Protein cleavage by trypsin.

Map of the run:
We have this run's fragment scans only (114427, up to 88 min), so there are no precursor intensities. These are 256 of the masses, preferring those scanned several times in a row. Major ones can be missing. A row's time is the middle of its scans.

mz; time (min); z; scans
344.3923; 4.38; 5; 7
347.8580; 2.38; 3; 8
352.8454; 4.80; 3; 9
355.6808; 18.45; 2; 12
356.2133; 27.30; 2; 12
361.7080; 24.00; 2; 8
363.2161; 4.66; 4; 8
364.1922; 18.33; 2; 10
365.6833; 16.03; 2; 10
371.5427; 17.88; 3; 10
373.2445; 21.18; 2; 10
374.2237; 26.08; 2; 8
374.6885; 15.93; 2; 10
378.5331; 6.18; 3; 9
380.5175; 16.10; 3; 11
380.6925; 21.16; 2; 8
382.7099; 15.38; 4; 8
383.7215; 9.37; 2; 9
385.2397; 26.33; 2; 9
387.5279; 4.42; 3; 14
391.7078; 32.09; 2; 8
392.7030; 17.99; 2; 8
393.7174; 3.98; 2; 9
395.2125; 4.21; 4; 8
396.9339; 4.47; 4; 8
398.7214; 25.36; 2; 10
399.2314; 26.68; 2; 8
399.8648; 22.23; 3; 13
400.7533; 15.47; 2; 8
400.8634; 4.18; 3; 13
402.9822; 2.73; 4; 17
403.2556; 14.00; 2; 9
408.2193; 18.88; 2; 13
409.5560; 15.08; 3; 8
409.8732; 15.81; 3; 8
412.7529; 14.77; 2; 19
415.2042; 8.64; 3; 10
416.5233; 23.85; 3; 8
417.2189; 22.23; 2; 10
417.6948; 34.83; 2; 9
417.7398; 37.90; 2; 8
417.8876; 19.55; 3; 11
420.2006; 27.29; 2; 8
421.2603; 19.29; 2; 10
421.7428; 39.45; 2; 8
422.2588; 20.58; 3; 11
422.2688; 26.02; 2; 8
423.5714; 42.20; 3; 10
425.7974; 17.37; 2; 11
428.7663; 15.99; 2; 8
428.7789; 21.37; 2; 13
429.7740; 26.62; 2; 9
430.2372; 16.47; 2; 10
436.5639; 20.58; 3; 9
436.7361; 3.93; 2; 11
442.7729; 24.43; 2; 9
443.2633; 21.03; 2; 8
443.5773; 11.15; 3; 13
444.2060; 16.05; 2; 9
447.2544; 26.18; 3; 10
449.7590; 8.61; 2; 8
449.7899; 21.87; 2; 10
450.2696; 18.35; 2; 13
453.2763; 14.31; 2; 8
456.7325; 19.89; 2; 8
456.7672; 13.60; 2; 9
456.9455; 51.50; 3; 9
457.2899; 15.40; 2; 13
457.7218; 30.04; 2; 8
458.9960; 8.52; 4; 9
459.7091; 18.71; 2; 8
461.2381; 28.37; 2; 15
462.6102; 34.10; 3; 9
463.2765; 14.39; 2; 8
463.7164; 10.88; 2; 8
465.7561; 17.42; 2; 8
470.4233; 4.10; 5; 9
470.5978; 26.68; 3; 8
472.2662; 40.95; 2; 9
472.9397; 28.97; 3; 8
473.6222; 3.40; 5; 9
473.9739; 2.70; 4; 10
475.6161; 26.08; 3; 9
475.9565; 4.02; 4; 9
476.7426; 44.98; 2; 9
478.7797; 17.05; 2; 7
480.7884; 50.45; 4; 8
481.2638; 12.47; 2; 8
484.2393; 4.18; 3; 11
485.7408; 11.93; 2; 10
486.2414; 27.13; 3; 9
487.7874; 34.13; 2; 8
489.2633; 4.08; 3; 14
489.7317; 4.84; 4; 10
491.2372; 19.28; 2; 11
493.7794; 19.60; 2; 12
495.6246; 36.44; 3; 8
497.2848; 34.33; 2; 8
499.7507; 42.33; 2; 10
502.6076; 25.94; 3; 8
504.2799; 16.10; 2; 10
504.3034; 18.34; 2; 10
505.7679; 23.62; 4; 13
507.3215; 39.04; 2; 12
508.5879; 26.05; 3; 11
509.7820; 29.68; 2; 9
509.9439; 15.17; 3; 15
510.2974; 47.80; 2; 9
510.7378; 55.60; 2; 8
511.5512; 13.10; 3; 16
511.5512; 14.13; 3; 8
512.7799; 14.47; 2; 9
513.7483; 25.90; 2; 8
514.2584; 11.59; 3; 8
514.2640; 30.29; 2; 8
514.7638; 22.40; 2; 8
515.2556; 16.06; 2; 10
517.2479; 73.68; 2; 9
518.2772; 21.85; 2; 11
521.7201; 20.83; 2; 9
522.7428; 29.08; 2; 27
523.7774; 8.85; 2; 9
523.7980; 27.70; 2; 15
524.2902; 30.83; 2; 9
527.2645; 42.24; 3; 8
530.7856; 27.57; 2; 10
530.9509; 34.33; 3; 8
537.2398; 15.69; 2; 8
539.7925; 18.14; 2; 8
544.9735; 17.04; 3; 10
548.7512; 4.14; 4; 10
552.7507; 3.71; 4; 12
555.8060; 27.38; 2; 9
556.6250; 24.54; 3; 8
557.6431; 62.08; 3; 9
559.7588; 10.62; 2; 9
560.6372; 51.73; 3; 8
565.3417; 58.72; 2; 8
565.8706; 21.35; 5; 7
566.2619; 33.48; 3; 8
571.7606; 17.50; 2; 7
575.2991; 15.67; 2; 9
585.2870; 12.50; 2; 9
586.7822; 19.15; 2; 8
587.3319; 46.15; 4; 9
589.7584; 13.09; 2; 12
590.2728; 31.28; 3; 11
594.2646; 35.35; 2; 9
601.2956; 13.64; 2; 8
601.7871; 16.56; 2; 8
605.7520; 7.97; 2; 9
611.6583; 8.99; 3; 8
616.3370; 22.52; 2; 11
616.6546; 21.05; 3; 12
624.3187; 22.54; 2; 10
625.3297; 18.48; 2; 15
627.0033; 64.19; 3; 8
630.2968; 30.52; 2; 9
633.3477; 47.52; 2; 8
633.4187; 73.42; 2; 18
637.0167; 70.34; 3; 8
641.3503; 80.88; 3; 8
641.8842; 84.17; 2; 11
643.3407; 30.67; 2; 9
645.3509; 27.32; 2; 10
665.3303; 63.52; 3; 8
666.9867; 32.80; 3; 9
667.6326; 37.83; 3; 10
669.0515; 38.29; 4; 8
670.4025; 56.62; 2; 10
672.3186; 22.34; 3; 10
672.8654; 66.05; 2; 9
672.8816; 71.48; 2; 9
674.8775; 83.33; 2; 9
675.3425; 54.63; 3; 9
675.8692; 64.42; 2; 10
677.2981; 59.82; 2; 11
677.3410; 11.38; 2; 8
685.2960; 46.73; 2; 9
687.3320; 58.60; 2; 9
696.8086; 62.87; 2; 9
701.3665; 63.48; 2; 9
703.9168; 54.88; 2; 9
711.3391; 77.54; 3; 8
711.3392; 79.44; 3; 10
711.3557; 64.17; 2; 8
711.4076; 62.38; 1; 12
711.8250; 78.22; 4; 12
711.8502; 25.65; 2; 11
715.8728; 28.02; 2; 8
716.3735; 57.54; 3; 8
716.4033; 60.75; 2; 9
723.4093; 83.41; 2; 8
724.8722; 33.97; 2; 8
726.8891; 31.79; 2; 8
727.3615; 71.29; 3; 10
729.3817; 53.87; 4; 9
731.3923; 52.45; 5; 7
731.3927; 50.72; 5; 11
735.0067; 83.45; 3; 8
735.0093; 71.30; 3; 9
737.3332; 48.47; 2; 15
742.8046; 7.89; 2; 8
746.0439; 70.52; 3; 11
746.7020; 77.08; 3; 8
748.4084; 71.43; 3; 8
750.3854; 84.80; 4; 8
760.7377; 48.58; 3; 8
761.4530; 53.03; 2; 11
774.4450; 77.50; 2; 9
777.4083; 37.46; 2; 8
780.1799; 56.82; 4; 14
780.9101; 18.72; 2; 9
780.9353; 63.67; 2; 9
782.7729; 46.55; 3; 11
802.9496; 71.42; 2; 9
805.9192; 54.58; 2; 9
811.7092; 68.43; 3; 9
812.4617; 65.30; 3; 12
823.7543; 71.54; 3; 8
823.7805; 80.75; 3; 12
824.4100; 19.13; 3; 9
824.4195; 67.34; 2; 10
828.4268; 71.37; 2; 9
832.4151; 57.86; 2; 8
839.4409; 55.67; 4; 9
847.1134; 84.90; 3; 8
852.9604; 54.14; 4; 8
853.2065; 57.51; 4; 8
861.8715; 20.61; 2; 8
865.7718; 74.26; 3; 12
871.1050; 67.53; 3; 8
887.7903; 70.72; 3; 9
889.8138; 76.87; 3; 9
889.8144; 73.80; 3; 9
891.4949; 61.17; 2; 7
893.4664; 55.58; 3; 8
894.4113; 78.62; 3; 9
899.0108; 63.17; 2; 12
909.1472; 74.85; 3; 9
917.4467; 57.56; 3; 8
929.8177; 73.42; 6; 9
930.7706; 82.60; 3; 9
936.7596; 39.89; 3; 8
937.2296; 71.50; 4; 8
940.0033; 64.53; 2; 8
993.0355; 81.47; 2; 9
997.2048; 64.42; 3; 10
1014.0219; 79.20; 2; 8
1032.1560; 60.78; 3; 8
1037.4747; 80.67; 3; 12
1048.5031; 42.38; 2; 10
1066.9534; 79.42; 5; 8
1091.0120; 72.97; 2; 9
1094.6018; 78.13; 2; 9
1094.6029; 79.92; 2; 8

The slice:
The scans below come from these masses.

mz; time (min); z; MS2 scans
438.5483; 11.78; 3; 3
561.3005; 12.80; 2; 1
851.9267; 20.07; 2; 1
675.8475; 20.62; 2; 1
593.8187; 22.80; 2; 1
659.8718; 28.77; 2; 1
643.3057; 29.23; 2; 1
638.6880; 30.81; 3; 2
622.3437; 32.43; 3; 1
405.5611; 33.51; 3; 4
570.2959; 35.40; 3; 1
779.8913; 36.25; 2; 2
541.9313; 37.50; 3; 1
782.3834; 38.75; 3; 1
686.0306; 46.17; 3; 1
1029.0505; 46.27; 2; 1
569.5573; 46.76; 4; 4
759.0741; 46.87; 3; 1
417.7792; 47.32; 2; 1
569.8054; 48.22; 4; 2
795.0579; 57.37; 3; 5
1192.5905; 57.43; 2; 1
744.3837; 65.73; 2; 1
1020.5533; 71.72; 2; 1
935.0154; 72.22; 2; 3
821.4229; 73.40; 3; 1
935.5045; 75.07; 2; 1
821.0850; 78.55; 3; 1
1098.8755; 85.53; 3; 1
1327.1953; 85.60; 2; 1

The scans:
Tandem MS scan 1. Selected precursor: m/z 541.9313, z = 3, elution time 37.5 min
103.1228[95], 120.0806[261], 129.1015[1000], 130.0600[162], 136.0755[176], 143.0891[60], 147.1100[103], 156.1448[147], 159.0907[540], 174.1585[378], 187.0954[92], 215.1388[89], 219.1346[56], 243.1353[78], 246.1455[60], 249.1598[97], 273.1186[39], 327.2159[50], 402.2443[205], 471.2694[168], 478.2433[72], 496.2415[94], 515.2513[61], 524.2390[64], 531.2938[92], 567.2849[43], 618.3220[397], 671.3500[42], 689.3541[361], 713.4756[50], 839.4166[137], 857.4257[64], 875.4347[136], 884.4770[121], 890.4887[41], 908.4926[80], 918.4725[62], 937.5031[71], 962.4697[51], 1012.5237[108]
Top hit: IETGNFSWASEGVAR [0.99]
Fragment assignments:
159.0907	imm. W
618.3220	y_6
689.3541	y_7
120.0806	imm. F
402.2443	y_4
875.4347	y_8
531.2938	y_5
215.1388	a_2
243.1353	b_2
857.4257	y_8-18
515.2513	b_5
962.4697	y_9
327.2159	y_3-18
671.3500	y_7-18
273.1186	int TGN

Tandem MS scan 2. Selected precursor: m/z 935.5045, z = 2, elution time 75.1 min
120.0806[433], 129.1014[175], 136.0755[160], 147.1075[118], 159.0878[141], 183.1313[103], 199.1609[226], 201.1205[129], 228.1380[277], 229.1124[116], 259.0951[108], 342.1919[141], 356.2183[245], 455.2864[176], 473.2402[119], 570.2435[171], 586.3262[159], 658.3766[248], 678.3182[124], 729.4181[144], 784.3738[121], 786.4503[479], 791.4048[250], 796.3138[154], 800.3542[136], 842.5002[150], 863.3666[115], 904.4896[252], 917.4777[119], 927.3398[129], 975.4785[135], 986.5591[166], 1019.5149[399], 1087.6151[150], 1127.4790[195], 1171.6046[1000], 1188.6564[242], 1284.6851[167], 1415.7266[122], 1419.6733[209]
Top hit: LIEVMLPVMDAPSN(deam)LVK [0.80]
Fragment assignments:
1171.6046	y_11
658.3766	y_6
356.2183	b_3
455.2864	b_4
129.1014	y_1-18
1284.6851	y_12
586.3262	b_5
729.4181	y_7
975.4785	y_9
1415.7266	y_13
473.2402	int IEVM

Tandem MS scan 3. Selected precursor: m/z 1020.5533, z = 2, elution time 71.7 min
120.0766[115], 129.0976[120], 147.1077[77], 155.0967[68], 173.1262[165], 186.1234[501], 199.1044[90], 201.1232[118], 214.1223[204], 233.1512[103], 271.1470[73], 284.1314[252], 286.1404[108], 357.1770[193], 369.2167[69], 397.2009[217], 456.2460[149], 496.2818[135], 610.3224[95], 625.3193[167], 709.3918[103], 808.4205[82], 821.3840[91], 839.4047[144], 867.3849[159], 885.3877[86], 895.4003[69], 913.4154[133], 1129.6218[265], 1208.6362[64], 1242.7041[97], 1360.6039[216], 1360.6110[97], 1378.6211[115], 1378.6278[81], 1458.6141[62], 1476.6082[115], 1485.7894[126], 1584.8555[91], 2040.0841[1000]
Top hit: GDLAVVDQISQNNLEALLK [0.90]
Fragment assignments:
1129.6218	y_10
357.1770	b_4
456.2460	b_5
1485.7894	y_13
286.1404	b_3
1242.7041	y_11
1584.8555	y_14

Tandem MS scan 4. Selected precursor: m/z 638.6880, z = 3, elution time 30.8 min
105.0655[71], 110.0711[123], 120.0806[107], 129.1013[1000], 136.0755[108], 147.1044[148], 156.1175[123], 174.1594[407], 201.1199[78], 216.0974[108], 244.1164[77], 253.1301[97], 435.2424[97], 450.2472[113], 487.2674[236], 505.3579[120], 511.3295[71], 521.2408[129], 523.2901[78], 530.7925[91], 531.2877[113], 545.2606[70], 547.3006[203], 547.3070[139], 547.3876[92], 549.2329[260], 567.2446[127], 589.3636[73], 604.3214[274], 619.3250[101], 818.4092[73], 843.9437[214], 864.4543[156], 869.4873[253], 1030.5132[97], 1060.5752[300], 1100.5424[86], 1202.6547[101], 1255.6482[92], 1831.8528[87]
Top hit: KVAVFQEKDPATLPWGK [0.60]
Fragment assignments:
129.1013	y_1-18
869.4873	y_8
487.2674	y_4
843.9437	y_15^2
120.0806	imm. F
435.2424	y_8^2
523.2901	b_9^2

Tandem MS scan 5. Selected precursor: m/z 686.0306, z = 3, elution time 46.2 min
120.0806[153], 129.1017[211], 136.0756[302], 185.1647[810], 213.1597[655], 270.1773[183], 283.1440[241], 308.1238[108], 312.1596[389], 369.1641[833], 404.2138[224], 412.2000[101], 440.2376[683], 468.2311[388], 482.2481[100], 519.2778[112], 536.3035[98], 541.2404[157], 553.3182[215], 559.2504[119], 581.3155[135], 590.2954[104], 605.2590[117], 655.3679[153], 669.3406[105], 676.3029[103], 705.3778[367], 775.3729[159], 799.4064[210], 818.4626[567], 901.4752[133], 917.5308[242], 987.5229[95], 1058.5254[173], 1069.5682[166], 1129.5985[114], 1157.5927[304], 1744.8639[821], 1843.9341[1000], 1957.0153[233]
Top hit: VLVFQERDPATLPWGAEK [0.90]
Fragment assignments:
1843.9341	y_16
1744.8639	y_15
185.1647	a_2
213.1597	b_2
1957.0153	y_17
404.2138	y_4
129.1017	y_1-18
799.4064	y_14^2
1069.5682	y_10
541.2404	int PWGAE
120.0806	imm. F
901.4752	y_8
669.3406	y_6-18
590.2954	y_5
412.2000	int PWGA
987.5229	b_8

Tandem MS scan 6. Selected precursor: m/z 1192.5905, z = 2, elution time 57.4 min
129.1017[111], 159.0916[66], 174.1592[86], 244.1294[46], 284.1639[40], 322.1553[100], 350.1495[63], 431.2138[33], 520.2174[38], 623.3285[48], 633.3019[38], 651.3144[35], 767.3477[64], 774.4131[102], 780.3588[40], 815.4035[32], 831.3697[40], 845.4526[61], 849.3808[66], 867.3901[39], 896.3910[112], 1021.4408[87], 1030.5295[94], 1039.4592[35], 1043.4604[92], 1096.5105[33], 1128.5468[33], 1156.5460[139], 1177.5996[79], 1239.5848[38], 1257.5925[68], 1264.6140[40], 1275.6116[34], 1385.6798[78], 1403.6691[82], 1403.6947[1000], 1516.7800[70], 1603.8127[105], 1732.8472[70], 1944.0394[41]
Top hit: WYSTLESIPEFGQAHEFLTK at M+1 [0.90]
Fragment assignments:
1403.6947	y_12
129.1017	y_1-18
1603.8127	y_14
774.4131	y_6
322.1553	a_2
1030.5295	y_9
1177.5996	y_10
1385.6798	y_12-18
1516.7800	y_13
1732.8472	y_15
159.0916	imm. W
849.3808	b_7-18
350.1495	b_2
845.4526	y_7
780.3588	b_6
867.3901	b_7
520.2174	b_4-18
633.3019	b_5-18
651.3144	b_5
431.2138	int STLE

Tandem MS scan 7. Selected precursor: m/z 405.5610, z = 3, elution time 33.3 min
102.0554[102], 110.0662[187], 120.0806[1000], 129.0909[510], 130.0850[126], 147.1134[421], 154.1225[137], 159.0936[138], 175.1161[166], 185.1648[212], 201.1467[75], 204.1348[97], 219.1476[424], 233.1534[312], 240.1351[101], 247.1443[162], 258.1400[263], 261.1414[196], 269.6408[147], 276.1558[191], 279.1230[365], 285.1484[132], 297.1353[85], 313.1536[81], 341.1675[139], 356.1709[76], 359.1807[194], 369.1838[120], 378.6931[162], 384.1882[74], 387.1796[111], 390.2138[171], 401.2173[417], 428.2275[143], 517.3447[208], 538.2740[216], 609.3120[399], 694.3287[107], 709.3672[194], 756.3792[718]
Top hit: VFIVFAHPER [0.99]
Fragment assignments:
120.0806	imm. F
756.3792	y_6
219.1476	a_2
401.2173	y_3
609.3120	y_5
538.2740	y_4
247.1443	b_2
378.6931	y_6^2
269.6408	y_4^2
428.2275	y_7^2
102.0554	imm. E
356.1709	int FAH
384.1882	y_3-17

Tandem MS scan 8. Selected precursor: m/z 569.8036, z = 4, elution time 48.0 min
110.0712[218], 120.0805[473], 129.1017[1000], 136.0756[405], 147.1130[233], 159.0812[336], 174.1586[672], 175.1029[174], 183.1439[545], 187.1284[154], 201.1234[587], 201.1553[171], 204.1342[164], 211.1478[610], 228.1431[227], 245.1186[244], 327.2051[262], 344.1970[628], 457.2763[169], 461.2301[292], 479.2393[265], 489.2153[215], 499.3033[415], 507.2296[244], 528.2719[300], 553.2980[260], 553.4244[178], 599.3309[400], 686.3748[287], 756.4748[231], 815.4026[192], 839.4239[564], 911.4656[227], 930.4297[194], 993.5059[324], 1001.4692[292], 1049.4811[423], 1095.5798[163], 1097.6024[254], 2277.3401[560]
Top hit: KDGGLGPVDIPLIADTN(deam)HSLSR [0.90]
Fragment assignments:
839.4239	b_9
599.3309	y_5
528.2719	b_6
1001.4692	y_9
110.0712	imm. H
930.4297	y_8
815.4026	y_7

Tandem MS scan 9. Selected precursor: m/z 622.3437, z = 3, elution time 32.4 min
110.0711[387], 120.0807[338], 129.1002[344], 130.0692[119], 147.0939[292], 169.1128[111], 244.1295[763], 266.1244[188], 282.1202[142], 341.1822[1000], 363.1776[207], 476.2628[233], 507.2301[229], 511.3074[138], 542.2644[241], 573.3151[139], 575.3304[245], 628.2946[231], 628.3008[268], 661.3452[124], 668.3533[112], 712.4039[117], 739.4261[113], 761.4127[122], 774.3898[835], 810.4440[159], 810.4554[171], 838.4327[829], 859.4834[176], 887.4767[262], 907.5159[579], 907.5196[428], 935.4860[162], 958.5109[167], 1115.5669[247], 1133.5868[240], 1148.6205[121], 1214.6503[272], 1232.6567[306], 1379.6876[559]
Top hit: SGHPGAPLGLAPAAHVVWK [0.90]
Fragment assignments:
774.3898	b_9
907.5159	y_8
110.0711	imm. H
887.4767	b_10
575.3304	int PAAHVV
476.2628	int PAAHV
507.2301	b_6
363.1776	int HPGA
859.4834	a_10
810.4554	y_7
958.5109	b_11
282.1202	b_3
739.4261	y_6

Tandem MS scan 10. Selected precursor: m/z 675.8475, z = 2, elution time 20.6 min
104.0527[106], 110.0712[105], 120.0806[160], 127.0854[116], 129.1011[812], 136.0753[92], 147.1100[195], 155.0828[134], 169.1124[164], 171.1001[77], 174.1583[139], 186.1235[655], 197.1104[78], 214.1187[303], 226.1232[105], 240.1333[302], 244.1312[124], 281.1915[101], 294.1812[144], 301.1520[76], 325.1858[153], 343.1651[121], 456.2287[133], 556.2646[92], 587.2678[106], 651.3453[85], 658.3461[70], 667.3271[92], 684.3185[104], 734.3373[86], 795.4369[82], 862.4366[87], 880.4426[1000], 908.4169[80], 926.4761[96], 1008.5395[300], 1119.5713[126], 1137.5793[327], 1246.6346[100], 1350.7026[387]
Top hit: NVEKPVQMMFK [0.99]
Fragment assignments:
880.4426	y_7
129.1011	y_1-18
186.1235	a_2
1137.5793	y_9
214.1187	b_2
1008.5395	y_8
120.0806	imm. F
325.1858	b_6-18^2
294.1812	y_2
456.2287	int PVQM
1119.5713	y_9-18
343.1651	b_3
104.0527	imm. M
587.2678	int PVQMM
684.3185	y_5
926.4761	b_8
556.2646	y_4
734.3373	int PVQMMF
795.4369	b_7

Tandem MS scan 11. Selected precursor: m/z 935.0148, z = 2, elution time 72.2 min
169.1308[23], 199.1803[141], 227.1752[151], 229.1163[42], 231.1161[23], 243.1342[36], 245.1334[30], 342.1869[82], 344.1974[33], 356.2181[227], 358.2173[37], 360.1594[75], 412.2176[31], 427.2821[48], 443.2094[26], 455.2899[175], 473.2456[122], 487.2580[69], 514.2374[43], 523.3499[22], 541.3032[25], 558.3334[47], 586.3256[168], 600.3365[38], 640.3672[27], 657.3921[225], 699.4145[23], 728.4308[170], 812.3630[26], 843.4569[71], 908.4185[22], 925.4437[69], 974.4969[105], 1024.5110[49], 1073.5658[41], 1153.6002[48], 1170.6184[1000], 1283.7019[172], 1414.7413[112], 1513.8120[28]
Top hit: LIEVMLPVMDAPSNLVK [0.99]
Fragment assignments:
1170.6184	y_11
356.2181	b_3
657.3921	y_6
455.2899	b_4
1283.7019	y_12
728.4308	y_7
586.3256	b_5
227.1752	b_2
199.1803	a_2
473.2456	int IEVM
1414.7413	y_13
974.4969	y_9
342.1869	int MLP
360.1594	int EVM
843.4569	y_8
1153.6002	y_11-17
558.3334	a_5
229.1163	int EV
1073.5658	y_10
243.1342	int IE
344.1974	int VML
412.2176	int PSNL
245.1334	int ML
1513.8120	y_14
640.3672	y_6-17
231.1161	int VM
699.4145	b_6

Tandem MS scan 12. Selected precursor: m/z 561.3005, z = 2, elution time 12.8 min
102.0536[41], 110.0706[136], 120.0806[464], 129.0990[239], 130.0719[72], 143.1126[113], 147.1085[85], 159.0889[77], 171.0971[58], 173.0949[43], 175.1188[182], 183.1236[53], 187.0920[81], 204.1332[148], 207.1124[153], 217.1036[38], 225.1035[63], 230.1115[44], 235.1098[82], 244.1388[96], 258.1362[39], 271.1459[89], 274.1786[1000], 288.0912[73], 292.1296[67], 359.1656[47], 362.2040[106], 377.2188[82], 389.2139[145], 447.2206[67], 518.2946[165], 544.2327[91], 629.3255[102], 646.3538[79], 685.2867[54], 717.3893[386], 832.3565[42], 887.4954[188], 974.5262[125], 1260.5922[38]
Top hit: FSGIAQGVGTGK [0.99]
Fragment assignments:
120.0806	imm. F
717.3893	y_8
887.4954	y_10
518.2946	y_6
207.1124	a_2
204.1332	y_2
974.5262	y_11
362.2040	y_4
629.3255	y_7-17
235.1098	b_2
646.3538	y_7
292.1296	b_3

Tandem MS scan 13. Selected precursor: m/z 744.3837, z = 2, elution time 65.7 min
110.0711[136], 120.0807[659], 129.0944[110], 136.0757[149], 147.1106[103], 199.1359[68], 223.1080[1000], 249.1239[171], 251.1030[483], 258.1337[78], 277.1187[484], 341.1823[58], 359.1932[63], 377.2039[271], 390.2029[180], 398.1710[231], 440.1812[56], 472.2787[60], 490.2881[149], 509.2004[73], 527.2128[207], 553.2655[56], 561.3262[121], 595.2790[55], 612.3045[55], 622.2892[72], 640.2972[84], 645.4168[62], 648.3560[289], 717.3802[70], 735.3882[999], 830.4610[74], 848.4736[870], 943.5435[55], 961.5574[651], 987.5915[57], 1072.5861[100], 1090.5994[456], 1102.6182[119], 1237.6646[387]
Top hit: SYFELLSSALTEK [0.99]
Fragment assignments:
223.1080	a_2
735.3882	y_7
848.4736	y_8
120.0807	imm. F
961.5574	y_9
277.1187	int FE
251.1030	b_2
1090.5994	y_10
1237.6646	y_11
648.3560	y_6
377.2039	y_3
398.1710	b_3
527.2128	b_4
390.2029	int FEL
249.1239	int FE-28
136.0757	imm. Y
490.2881	y_4
561.3262	y_5
147.1106	y_1
1072.5861	y_10-18
640.2972	b_5
830.4610	y_8-18
509.2004	b_4-18
622.2892	b_5-18
717.3802	y_7-18
359.1932	y_3-18
472.2787	y_4-18
440.1812	int YFE
553.2655	int YFEL
612.3045	a_5
943.5435	y_9-18

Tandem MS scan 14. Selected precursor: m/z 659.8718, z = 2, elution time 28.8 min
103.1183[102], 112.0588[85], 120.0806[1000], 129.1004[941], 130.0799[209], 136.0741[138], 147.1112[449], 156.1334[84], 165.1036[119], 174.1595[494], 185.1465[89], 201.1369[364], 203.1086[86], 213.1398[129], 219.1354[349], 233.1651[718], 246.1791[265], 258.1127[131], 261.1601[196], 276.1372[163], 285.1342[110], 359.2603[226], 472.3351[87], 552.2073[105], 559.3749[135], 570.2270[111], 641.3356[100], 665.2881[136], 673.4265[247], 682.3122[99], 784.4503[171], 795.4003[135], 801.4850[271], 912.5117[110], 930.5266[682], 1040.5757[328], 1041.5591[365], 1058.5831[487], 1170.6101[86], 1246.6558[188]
Top hit: LFQEQNSIIVK [0.99]
Fragment assignments:
120.0806	imm. F
129.1004	y_1-18
233.1651	a_2
930.5266	y_8
1058.5831	y_9
147.1112	y_1
1041.5591	y_9-17
1040.5757	y_9-18
801.4850	y_7
246.1791	y_2
673.4265	y_6
359.2603	y_3
261.1601	b_2
784.4503	y_7-17
559.3749	y_5
912.5117	y_8-18

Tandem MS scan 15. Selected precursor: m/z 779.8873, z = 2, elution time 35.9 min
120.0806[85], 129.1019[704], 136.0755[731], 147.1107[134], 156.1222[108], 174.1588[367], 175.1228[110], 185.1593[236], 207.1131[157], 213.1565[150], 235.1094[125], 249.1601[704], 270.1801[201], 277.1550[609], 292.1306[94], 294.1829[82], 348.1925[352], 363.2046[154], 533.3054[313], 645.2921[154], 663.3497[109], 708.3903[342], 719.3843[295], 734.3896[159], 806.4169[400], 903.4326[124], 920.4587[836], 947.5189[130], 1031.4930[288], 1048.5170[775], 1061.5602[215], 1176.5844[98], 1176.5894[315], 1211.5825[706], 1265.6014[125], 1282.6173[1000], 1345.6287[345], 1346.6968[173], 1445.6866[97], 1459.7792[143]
Top hit: IYAYQNSWGLSTR [0.99]
Fragment assignments:
1282.6173	y_11
920.4587	y_8
1048.5170	y_9
136.0755	imm. Y
1211.5825	y_10
249.1601	a_2
277.1550	b_2
806.4169	y_7
348.1925	b_3
533.3054	y_5
719.3843	y_6
1031.4930	y_9-17
207.1131	int YA-28
1265.6014	b_11-18
235.1094	int YA
903.4326	y_8-17
1445.6866	y_12
292.1306	int YQ

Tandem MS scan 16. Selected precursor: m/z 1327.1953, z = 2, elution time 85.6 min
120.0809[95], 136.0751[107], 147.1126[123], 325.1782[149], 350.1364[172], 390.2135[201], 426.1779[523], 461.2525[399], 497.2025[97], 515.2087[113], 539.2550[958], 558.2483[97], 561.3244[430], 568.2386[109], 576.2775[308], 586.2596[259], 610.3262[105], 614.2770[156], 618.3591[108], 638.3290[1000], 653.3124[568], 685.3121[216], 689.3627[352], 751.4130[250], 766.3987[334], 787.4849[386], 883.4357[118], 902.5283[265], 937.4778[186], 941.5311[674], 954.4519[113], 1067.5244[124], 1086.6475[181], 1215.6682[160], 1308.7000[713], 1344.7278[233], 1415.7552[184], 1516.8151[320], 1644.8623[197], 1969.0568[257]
Top hit: VGDEGGVAPNIQTAEEALDLIVDSIK [0.90]
Fragment assignments:
561.3244	y_5
787.4849	y_7
1516.8151	y_14
902.5283	y_8
1969.0568	y_18
1344.7278	y_12
685.3121	b_8
1644.8623	y_15
1415.7552	y_13
1086.6475	y_10
1215.6682	y_11
614.2770	b_7
147.1126	y_1
515.2087	b_6
497.2025	b_6-18

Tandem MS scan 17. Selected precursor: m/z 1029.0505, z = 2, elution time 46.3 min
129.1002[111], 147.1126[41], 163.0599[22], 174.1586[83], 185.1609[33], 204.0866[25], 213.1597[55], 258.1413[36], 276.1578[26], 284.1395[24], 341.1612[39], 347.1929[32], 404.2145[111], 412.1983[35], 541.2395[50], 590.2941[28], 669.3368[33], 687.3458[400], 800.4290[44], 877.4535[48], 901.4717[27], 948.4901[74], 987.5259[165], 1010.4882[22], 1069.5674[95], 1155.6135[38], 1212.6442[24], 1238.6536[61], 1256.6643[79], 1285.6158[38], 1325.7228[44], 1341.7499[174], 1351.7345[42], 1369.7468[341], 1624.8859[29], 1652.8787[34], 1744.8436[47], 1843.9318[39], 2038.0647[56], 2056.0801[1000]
Top hit: VLVFQERDPATLPWGAEK at M+1 [0.99]
Fragment assignments:
2056.0801	precursor
687.3458	y_6
1369.7468	b_12
1341.7499	a_12
987.5259	b_8
404.2145	y_4
1069.5674	y_10
1256.6643	b_11
1238.6536	b_11-18
213.1597	b_2
541.2395	int PWGAE
800.4290	y_7
1351.7345	b_12-18
147.1126	y_1
341.1612	int PWG
1843.9318	y_16
1155.6135	b_10
258.1413	y_2-18
412.1983	int PWGA
1652.8787	b_14
669.3368	y_6-18
347.1929	y_3
1624.8859	a_14
590.2941	y_5
901.4717	y_8
276.1578	y_2
284.1395	int PW

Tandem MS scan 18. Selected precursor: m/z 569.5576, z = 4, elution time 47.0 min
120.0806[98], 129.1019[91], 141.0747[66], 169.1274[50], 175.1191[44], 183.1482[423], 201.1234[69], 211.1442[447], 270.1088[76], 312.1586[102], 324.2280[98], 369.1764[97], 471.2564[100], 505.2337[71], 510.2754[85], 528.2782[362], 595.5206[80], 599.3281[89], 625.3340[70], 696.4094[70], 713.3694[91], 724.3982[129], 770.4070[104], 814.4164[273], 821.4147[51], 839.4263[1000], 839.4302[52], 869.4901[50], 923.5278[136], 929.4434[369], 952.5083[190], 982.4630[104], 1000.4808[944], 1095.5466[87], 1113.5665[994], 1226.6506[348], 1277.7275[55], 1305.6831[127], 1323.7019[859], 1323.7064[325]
Against scan 8, the neutral mass is about 0.98 Da lighter. Shared peaks include that scan's b_6, b_9 and y_5. Moved by the same mass: that scan's y_7 to 814.4164, y_8 to 929.4434, y_9 to 1000.4808.
Top hit: KDGGLGPVDIPLIADTNHSLSR [0.99]
Fragment assignments:
839.4263	b_9
1113.5665	y_10
1000.4808	y_9
1323.7019	y_12
211.1442	int IP
183.1482	int IP-28
929.4434	y_8
528.2782	b_6
1226.6506	y_11
814.4164	y_7
952.5083	b_10
724.3982	b_8
1305.6831	y_12-18
982.4630	y_9-18
471.2564	b_5
324.2280	int IPL
369.1764	int GPVD
713.3694	y_6
599.3281	y_5
1095.5466	y_10-18
696.4094	a_8
625.3340	b_7
201.1234	int SL
821.4147	b_9-18
175.1191	y_1

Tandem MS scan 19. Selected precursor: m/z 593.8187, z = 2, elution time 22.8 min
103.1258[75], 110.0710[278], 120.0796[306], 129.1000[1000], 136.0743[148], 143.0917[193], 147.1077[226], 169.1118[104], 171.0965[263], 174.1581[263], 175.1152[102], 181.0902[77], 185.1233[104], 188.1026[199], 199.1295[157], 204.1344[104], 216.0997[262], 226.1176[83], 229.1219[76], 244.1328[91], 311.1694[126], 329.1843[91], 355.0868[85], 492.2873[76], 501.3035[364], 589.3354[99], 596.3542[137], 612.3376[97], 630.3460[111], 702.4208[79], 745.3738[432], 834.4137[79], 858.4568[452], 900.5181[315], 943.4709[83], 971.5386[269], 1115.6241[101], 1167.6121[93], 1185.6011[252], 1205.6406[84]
Top hit: NTLIDEPSIGK [0.99]
Fragment assignments:
858.4568	y_8
745.3738	y_7
501.3035	y_5
971.5386	y_9
216.0997	b_2
188.1026	a_2
311.1694	b_3-18
630.3460	y_6
204.1344	y_2
612.3376	y_6-18
329.1843	b_3

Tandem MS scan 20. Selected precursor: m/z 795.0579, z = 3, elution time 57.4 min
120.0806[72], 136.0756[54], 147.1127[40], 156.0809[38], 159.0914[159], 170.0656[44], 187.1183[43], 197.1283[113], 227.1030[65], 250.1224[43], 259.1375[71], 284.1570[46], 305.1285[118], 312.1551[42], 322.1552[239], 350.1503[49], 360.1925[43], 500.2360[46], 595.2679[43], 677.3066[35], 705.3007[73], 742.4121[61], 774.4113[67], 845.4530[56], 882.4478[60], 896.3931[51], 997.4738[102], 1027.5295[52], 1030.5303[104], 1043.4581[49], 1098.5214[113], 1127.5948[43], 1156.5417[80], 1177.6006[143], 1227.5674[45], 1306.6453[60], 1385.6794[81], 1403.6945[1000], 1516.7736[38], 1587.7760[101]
Top hit: WYSTLESIPEFGQAHEFLTK [0.90]
Fragment assignments:
1403.6945	y_12
322.1552	a_2
159.0914	imm. W
1177.6006	y_10
1030.5303	y_9
1385.6794	y_12-18
120.0806	imm. F
774.4113	y_6
227.1030	int PE
1306.6453	y_11
845.4530	y_7
136.0756	imm. Y
350.1503	b_2
147.1127	y_1
1516.7736	y_13

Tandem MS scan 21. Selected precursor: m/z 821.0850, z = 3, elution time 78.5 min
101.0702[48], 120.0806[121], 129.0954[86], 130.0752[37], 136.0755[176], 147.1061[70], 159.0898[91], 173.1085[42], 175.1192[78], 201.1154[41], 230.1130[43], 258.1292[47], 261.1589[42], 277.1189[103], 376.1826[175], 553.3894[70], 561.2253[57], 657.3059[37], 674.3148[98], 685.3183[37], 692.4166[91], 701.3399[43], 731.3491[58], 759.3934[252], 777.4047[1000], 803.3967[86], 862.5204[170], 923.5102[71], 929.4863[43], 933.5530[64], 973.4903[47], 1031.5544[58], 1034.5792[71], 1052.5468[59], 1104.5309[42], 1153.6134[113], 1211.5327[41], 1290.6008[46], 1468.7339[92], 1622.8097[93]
Top hit: KLETDITQIQGEMEDILQEAR at M+1 [0.40]; KLETDITQIQGEMEDIIQEAR at M+1 [0.40]
I/L variants: identical fragment masses.
Fragment assignments for the first candidate:
1153.6134	b_10-17
175.1192	y_1
101.0702	imm. Q
973.4903	y_8
1290.6008	y_11
929.4863	b_8
1104.5309	y_9

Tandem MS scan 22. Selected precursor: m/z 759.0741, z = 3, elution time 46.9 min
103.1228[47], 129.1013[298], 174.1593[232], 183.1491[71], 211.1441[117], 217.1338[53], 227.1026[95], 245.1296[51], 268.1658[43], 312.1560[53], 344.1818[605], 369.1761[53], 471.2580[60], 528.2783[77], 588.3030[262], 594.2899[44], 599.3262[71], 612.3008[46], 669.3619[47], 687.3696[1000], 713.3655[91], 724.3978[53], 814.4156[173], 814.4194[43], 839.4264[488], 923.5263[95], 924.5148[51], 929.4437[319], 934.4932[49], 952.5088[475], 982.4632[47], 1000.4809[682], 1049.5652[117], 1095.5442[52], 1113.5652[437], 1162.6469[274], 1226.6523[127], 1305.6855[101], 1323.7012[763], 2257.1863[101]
The same neutral mass as scan 18, at another charge and at about the same time. Recurring here: scan 18's y_5, y_6, y_7, y_8, y_9, y_10, y_11 and y_12.
Top hit: KDGGLGPVDIPLIADTNHSLSR [0.99]
Fragment assignments:
1323.7012	y_12
1000.4809	y_9
839.4264	b_9
952.5088	b_10
1113.5652	y_10
929.4437	y_8
1162.6469	b_12
814.4156	y_7
1226.6523	y_11
211.1441	int IP
1049.5652	b_11
1305.6855	y_12-18
227.1026	b_2-17
713.3655	y_6
528.2783	b_6
183.1491	int IP-28
599.3262	y_5
471.2580	b_5
724.3978	b_8
369.1761	int GPVD
312.1560	int PVD
1095.5442	y_10-18
924.5148	a_10
934.4932	b_10-18
982.4632	y_9-18
268.1658	int LGP

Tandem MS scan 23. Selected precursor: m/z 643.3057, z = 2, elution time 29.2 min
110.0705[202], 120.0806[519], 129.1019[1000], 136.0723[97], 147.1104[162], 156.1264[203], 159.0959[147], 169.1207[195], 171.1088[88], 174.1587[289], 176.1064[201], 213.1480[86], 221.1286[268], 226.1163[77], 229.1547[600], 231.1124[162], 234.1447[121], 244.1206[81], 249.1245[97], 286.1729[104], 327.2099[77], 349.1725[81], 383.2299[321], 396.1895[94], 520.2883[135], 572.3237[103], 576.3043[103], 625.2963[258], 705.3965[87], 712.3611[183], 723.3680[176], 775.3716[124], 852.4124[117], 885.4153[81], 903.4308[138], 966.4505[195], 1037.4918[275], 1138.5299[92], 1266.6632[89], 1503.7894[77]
Top hit: FTANEFNLDSK [0.99]
Fragment assignments:
129.1019	y_1-18
120.0806	imm. F
1037.4918	y_9
221.1286	a_2
966.4505	y_8
723.3680	y_6
231.1124	b_2-18
147.1104	y_1
234.1447	y_2
852.4124	y_7
576.3043	y_5
249.1245	b_2
1138.5299	y_10
349.1725	y_3

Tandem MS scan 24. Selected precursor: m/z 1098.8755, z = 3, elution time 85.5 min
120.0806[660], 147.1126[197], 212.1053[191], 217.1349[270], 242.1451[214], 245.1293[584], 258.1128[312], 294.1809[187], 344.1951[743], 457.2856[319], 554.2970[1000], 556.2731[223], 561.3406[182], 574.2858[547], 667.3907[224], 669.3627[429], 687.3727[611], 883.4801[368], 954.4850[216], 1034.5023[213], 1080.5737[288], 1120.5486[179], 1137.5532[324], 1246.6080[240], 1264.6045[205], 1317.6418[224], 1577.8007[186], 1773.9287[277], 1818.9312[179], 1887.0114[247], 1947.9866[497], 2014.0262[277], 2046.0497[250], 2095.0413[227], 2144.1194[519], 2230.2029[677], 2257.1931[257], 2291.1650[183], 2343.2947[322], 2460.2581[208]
Top hit: NM(ox)IYGAGPAFVSPGDSVAIIAEYASEIPYFK at M+1 [0.60]; NMIYGAGPAFVSP(ox)GDSVAIIAEYASEIPYFK at M+1 [0.20]; NMIYGAGP(ox)AFVSPGDSVAIIAEYASEIPYFK at M+1 [0.10]
The doubt is over which residue is modified.
Fragment assignments for the first candidate:
554.2970	y_4
120.0806	imm. F
1137.5532	b_11
1246.6080	y_10
667.3907	y_5
1317.6418	y_11
954.4850	y_8
147.1126	y_1
294.1809	y_2

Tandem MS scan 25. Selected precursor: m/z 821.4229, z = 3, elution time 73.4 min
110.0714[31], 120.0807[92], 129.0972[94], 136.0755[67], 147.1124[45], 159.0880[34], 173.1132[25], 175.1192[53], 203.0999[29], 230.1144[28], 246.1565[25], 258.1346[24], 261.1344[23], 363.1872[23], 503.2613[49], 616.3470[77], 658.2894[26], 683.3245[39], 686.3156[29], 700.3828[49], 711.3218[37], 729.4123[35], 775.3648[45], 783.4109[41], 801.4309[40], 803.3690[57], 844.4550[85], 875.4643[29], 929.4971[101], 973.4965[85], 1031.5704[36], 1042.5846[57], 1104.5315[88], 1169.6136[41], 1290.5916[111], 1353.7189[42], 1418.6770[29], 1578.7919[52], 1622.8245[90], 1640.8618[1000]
Top hit: KLETDITQIQGEMEDILQEAR at M+2 [0.45]; KLETDITQIQGEMEDIIQEAR at M+2 [0.45]
I/L variants: identical fragment masses.
Fragment assignments for the first candidate:
1290.5916	y_11
929.4971	b_8
1104.5315	y_9
973.4965	y_8
844.4550	y_7
616.3470	y_5
1042.5846	b_9
175.1192	y_1
700.3828	b_6
503.2613	y_4
783.4109	b_7-18
801.4309	b_7
729.4123	y_6
1418.6770	y_12
246.1565	y_2

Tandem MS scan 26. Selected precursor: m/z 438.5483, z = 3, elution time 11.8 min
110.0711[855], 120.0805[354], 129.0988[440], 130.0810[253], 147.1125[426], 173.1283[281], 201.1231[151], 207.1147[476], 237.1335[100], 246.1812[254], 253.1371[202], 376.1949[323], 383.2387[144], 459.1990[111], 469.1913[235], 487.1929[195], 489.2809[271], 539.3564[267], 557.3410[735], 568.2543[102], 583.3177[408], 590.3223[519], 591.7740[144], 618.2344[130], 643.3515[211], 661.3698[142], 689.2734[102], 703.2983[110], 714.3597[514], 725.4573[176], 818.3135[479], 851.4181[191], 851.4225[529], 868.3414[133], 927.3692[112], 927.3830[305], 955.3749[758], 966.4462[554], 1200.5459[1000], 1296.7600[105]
Top hit: LSFDHMAEHVK [0.99]
Fragment assignments:
1200.5459	y_10
110.0711	imm. H
966.4462	y_8
714.3597	y_6
147.1125	y_1
583.3177	y_5
120.0805	imm. F
173.1283	a_2
246.1812	y_2
487.1929	int SFDH
851.4181	y_7
201.1231	b_2
383.2387	y_3
591.7740	y_10-18^2
237.1335	int HV

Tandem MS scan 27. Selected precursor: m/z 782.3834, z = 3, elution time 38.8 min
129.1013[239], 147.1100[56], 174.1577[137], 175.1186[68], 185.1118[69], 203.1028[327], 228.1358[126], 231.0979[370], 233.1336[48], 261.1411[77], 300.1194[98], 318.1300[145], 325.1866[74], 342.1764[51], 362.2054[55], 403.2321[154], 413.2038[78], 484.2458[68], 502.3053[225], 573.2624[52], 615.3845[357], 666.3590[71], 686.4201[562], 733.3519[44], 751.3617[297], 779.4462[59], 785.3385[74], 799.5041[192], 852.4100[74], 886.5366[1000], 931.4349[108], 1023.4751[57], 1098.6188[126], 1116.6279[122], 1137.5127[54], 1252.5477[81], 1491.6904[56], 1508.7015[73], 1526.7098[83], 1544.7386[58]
Top hit: VQNPLNLASGVDNGNTPYETNK [0.99]
Fragment assignments:
751.3617	y_6
129.1013	y_1-18
228.1358	b_2
1252.5477	y_11
852.4100	y_7
666.3590	b_6
779.4462	b_7
1023.4751	y_9
147.1100	y_1
362.2054	y_3
1137.5127	y_10
342.1764	b_3
733.3519	y_6-18

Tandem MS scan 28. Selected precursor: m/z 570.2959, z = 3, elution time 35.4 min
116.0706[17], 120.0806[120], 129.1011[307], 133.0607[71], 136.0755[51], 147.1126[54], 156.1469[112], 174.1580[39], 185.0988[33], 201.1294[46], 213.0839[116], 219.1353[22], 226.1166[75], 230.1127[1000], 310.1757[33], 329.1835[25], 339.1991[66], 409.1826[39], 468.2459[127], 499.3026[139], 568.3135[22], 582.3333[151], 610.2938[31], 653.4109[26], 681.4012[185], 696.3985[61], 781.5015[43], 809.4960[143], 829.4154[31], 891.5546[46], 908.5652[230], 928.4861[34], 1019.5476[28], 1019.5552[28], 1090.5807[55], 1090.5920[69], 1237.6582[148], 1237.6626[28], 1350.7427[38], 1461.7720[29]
Top hit: DNQIFAIDRPEVYK at M+1 [0.90]
Fragment assignments:
129.1011	y_1-18
1237.6582	y_10
120.0806	imm. F
1090.5920	y_9
147.1126	y_1
136.0755	imm. Y
1350.7427	y_11
310.1757	y_2
1461.7720	y_12-17
1019.5552	y_8

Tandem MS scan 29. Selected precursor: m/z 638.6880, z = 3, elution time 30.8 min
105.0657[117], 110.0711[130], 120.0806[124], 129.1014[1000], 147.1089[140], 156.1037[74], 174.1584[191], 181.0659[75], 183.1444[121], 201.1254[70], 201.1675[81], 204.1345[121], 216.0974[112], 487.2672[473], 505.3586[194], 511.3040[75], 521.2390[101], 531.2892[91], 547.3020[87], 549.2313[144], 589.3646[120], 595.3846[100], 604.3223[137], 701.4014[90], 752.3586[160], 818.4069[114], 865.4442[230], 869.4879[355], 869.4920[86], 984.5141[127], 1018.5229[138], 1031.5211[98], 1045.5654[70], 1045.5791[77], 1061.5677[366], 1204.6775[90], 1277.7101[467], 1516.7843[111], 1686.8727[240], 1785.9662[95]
Top hit: KVAVFQEKDPATLPWGK [0.99]
Fragment assignments:
129.1014	y_1-18
487.2672	y_4
869.4879	y_8
1686.8727	y_15
984.5141	y_9
120.0806	imm. F
204.1345	y_2
1516.7843	y_13
1785.9662	y_16
701.4014	y_6
1045.5654	b_9

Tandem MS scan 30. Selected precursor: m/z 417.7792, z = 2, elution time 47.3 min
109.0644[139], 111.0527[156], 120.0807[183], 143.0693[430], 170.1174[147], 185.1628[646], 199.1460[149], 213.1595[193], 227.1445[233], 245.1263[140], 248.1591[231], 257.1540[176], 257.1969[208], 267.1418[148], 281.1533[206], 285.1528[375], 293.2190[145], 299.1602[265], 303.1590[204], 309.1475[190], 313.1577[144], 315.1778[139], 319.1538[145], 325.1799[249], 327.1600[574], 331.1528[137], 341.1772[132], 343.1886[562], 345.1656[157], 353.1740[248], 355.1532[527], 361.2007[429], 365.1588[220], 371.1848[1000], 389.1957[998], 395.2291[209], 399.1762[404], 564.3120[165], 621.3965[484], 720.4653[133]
Top hit: LVLLFTK at M+1 [0.50]
Fragment assignments:
185.1628	a_2
621.3965	y_5
248.1591	y_2
395.2291	y_3
213.1595	b_2
120.0807	imm. F
720.4653	y_6

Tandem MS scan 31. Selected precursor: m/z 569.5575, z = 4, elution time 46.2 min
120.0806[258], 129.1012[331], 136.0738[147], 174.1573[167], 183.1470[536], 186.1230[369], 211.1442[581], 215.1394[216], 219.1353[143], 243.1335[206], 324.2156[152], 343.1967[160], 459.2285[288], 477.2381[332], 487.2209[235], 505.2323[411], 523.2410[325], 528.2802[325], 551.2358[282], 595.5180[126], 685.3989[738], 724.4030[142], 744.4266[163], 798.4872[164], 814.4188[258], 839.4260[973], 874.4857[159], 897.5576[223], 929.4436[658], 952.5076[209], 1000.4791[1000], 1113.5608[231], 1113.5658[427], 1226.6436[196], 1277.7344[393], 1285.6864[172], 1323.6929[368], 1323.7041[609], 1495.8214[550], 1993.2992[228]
The same precursor as scan 18. Shared peaks include scan 18's b_9, b_10, y_7, y_8, y_9, y_10, y_11 and y_12.
Top hit: KDGGLGPVDIPLIADTNHSLSR [0.90]
Fragment assignments:
1000.4791	y_9
839.4260	b_9
929.4436	y_8
1323.7041	y_12
1113.5658	y_10
528.2802	b_6
814.4188	y_7
952.5076	b_10
1226.6436	y_11
874.4857	y_16^2
724.4030	b_8

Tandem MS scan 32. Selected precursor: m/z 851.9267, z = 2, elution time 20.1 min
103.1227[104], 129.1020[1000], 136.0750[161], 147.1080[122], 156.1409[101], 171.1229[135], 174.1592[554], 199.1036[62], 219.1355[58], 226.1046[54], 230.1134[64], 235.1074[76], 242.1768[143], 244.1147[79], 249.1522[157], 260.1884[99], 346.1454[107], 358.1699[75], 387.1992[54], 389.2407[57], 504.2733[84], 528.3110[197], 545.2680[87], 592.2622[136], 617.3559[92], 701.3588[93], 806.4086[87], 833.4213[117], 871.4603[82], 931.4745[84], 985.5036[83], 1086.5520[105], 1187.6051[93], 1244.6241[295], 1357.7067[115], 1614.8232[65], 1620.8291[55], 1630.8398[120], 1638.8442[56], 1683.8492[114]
Top hit: PTM(ox)IGTTNGLGVGTPDR [0.95]
Fragment assignments:
1244.6241	y_13
1357.7067	y_14
346.1454	b_3
1086.5520	y_11
701.3588	y_7
1187.6051	y_12
545.2680	y_5
985.5036	y_10
871.4603	y_9
387.1992	y_3

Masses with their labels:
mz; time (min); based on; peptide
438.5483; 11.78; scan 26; LSFDHMAEHVK
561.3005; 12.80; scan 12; FSGIAQGVGTGK
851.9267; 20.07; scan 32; PTM(ox)IGTTNGLGVGTPDR
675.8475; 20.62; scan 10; NVEKPVQMMFK
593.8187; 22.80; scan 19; NTLIDEPSIGK
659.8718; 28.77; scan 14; LFQEQNSIIVK
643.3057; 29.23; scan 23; FTANEFNLDSK
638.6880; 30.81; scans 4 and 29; KVAVFQEKDPATLPWGK
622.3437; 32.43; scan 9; SGHPGAPLGLAPAAHVVWK
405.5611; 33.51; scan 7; VFIVFAHPER
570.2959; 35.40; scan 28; DNQIFAIDRPEVYK at M+1
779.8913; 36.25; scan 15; IYAYQNSWGLSTR
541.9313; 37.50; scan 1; IETGNFSWASEGVAR
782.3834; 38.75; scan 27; VQNPLNLASGVDNGNTPYETNK
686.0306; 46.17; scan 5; VLVFQERDPATLPWGAEK
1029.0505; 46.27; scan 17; VLVFQERDPATLPWGAEK at M+1
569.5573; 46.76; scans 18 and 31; KDGGLGPVDIPLIADTNHSLSR
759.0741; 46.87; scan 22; KDGGLGPVDIPLIADTNHSLSR
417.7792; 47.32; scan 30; LVLLFTK at M+1 (uncertain)
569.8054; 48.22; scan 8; KDGGLGPVDIPLIADTN(deam)HSLSR
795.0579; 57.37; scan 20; WYSTLESIPEFGQAHEFLTK
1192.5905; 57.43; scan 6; WYSTLESIPEFGQAHEFLTK at M+1
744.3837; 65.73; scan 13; SYFELLSSALTEK
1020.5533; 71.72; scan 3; GDLAVVDQISQNNLEALLK
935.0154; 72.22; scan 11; LIEVMLPVMDAPSNLVK
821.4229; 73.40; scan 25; KLETDITQIQGEMEDILQEAR at M+2 (I or L uncertain)
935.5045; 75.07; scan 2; LIEVMLPVMDAPSN(deam)LVK (uncertain)
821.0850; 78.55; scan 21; KLETDITQIQGEMEDILQEAR at M+1 (I or L uncertain)
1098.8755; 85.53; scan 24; NM(ox)IYGAGPAFVSPGDSVAIIAEYASEIPYFK at M+1 (site uncertain)
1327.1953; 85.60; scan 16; VGDEGGVAPNIQTAEEALDLIVDSIK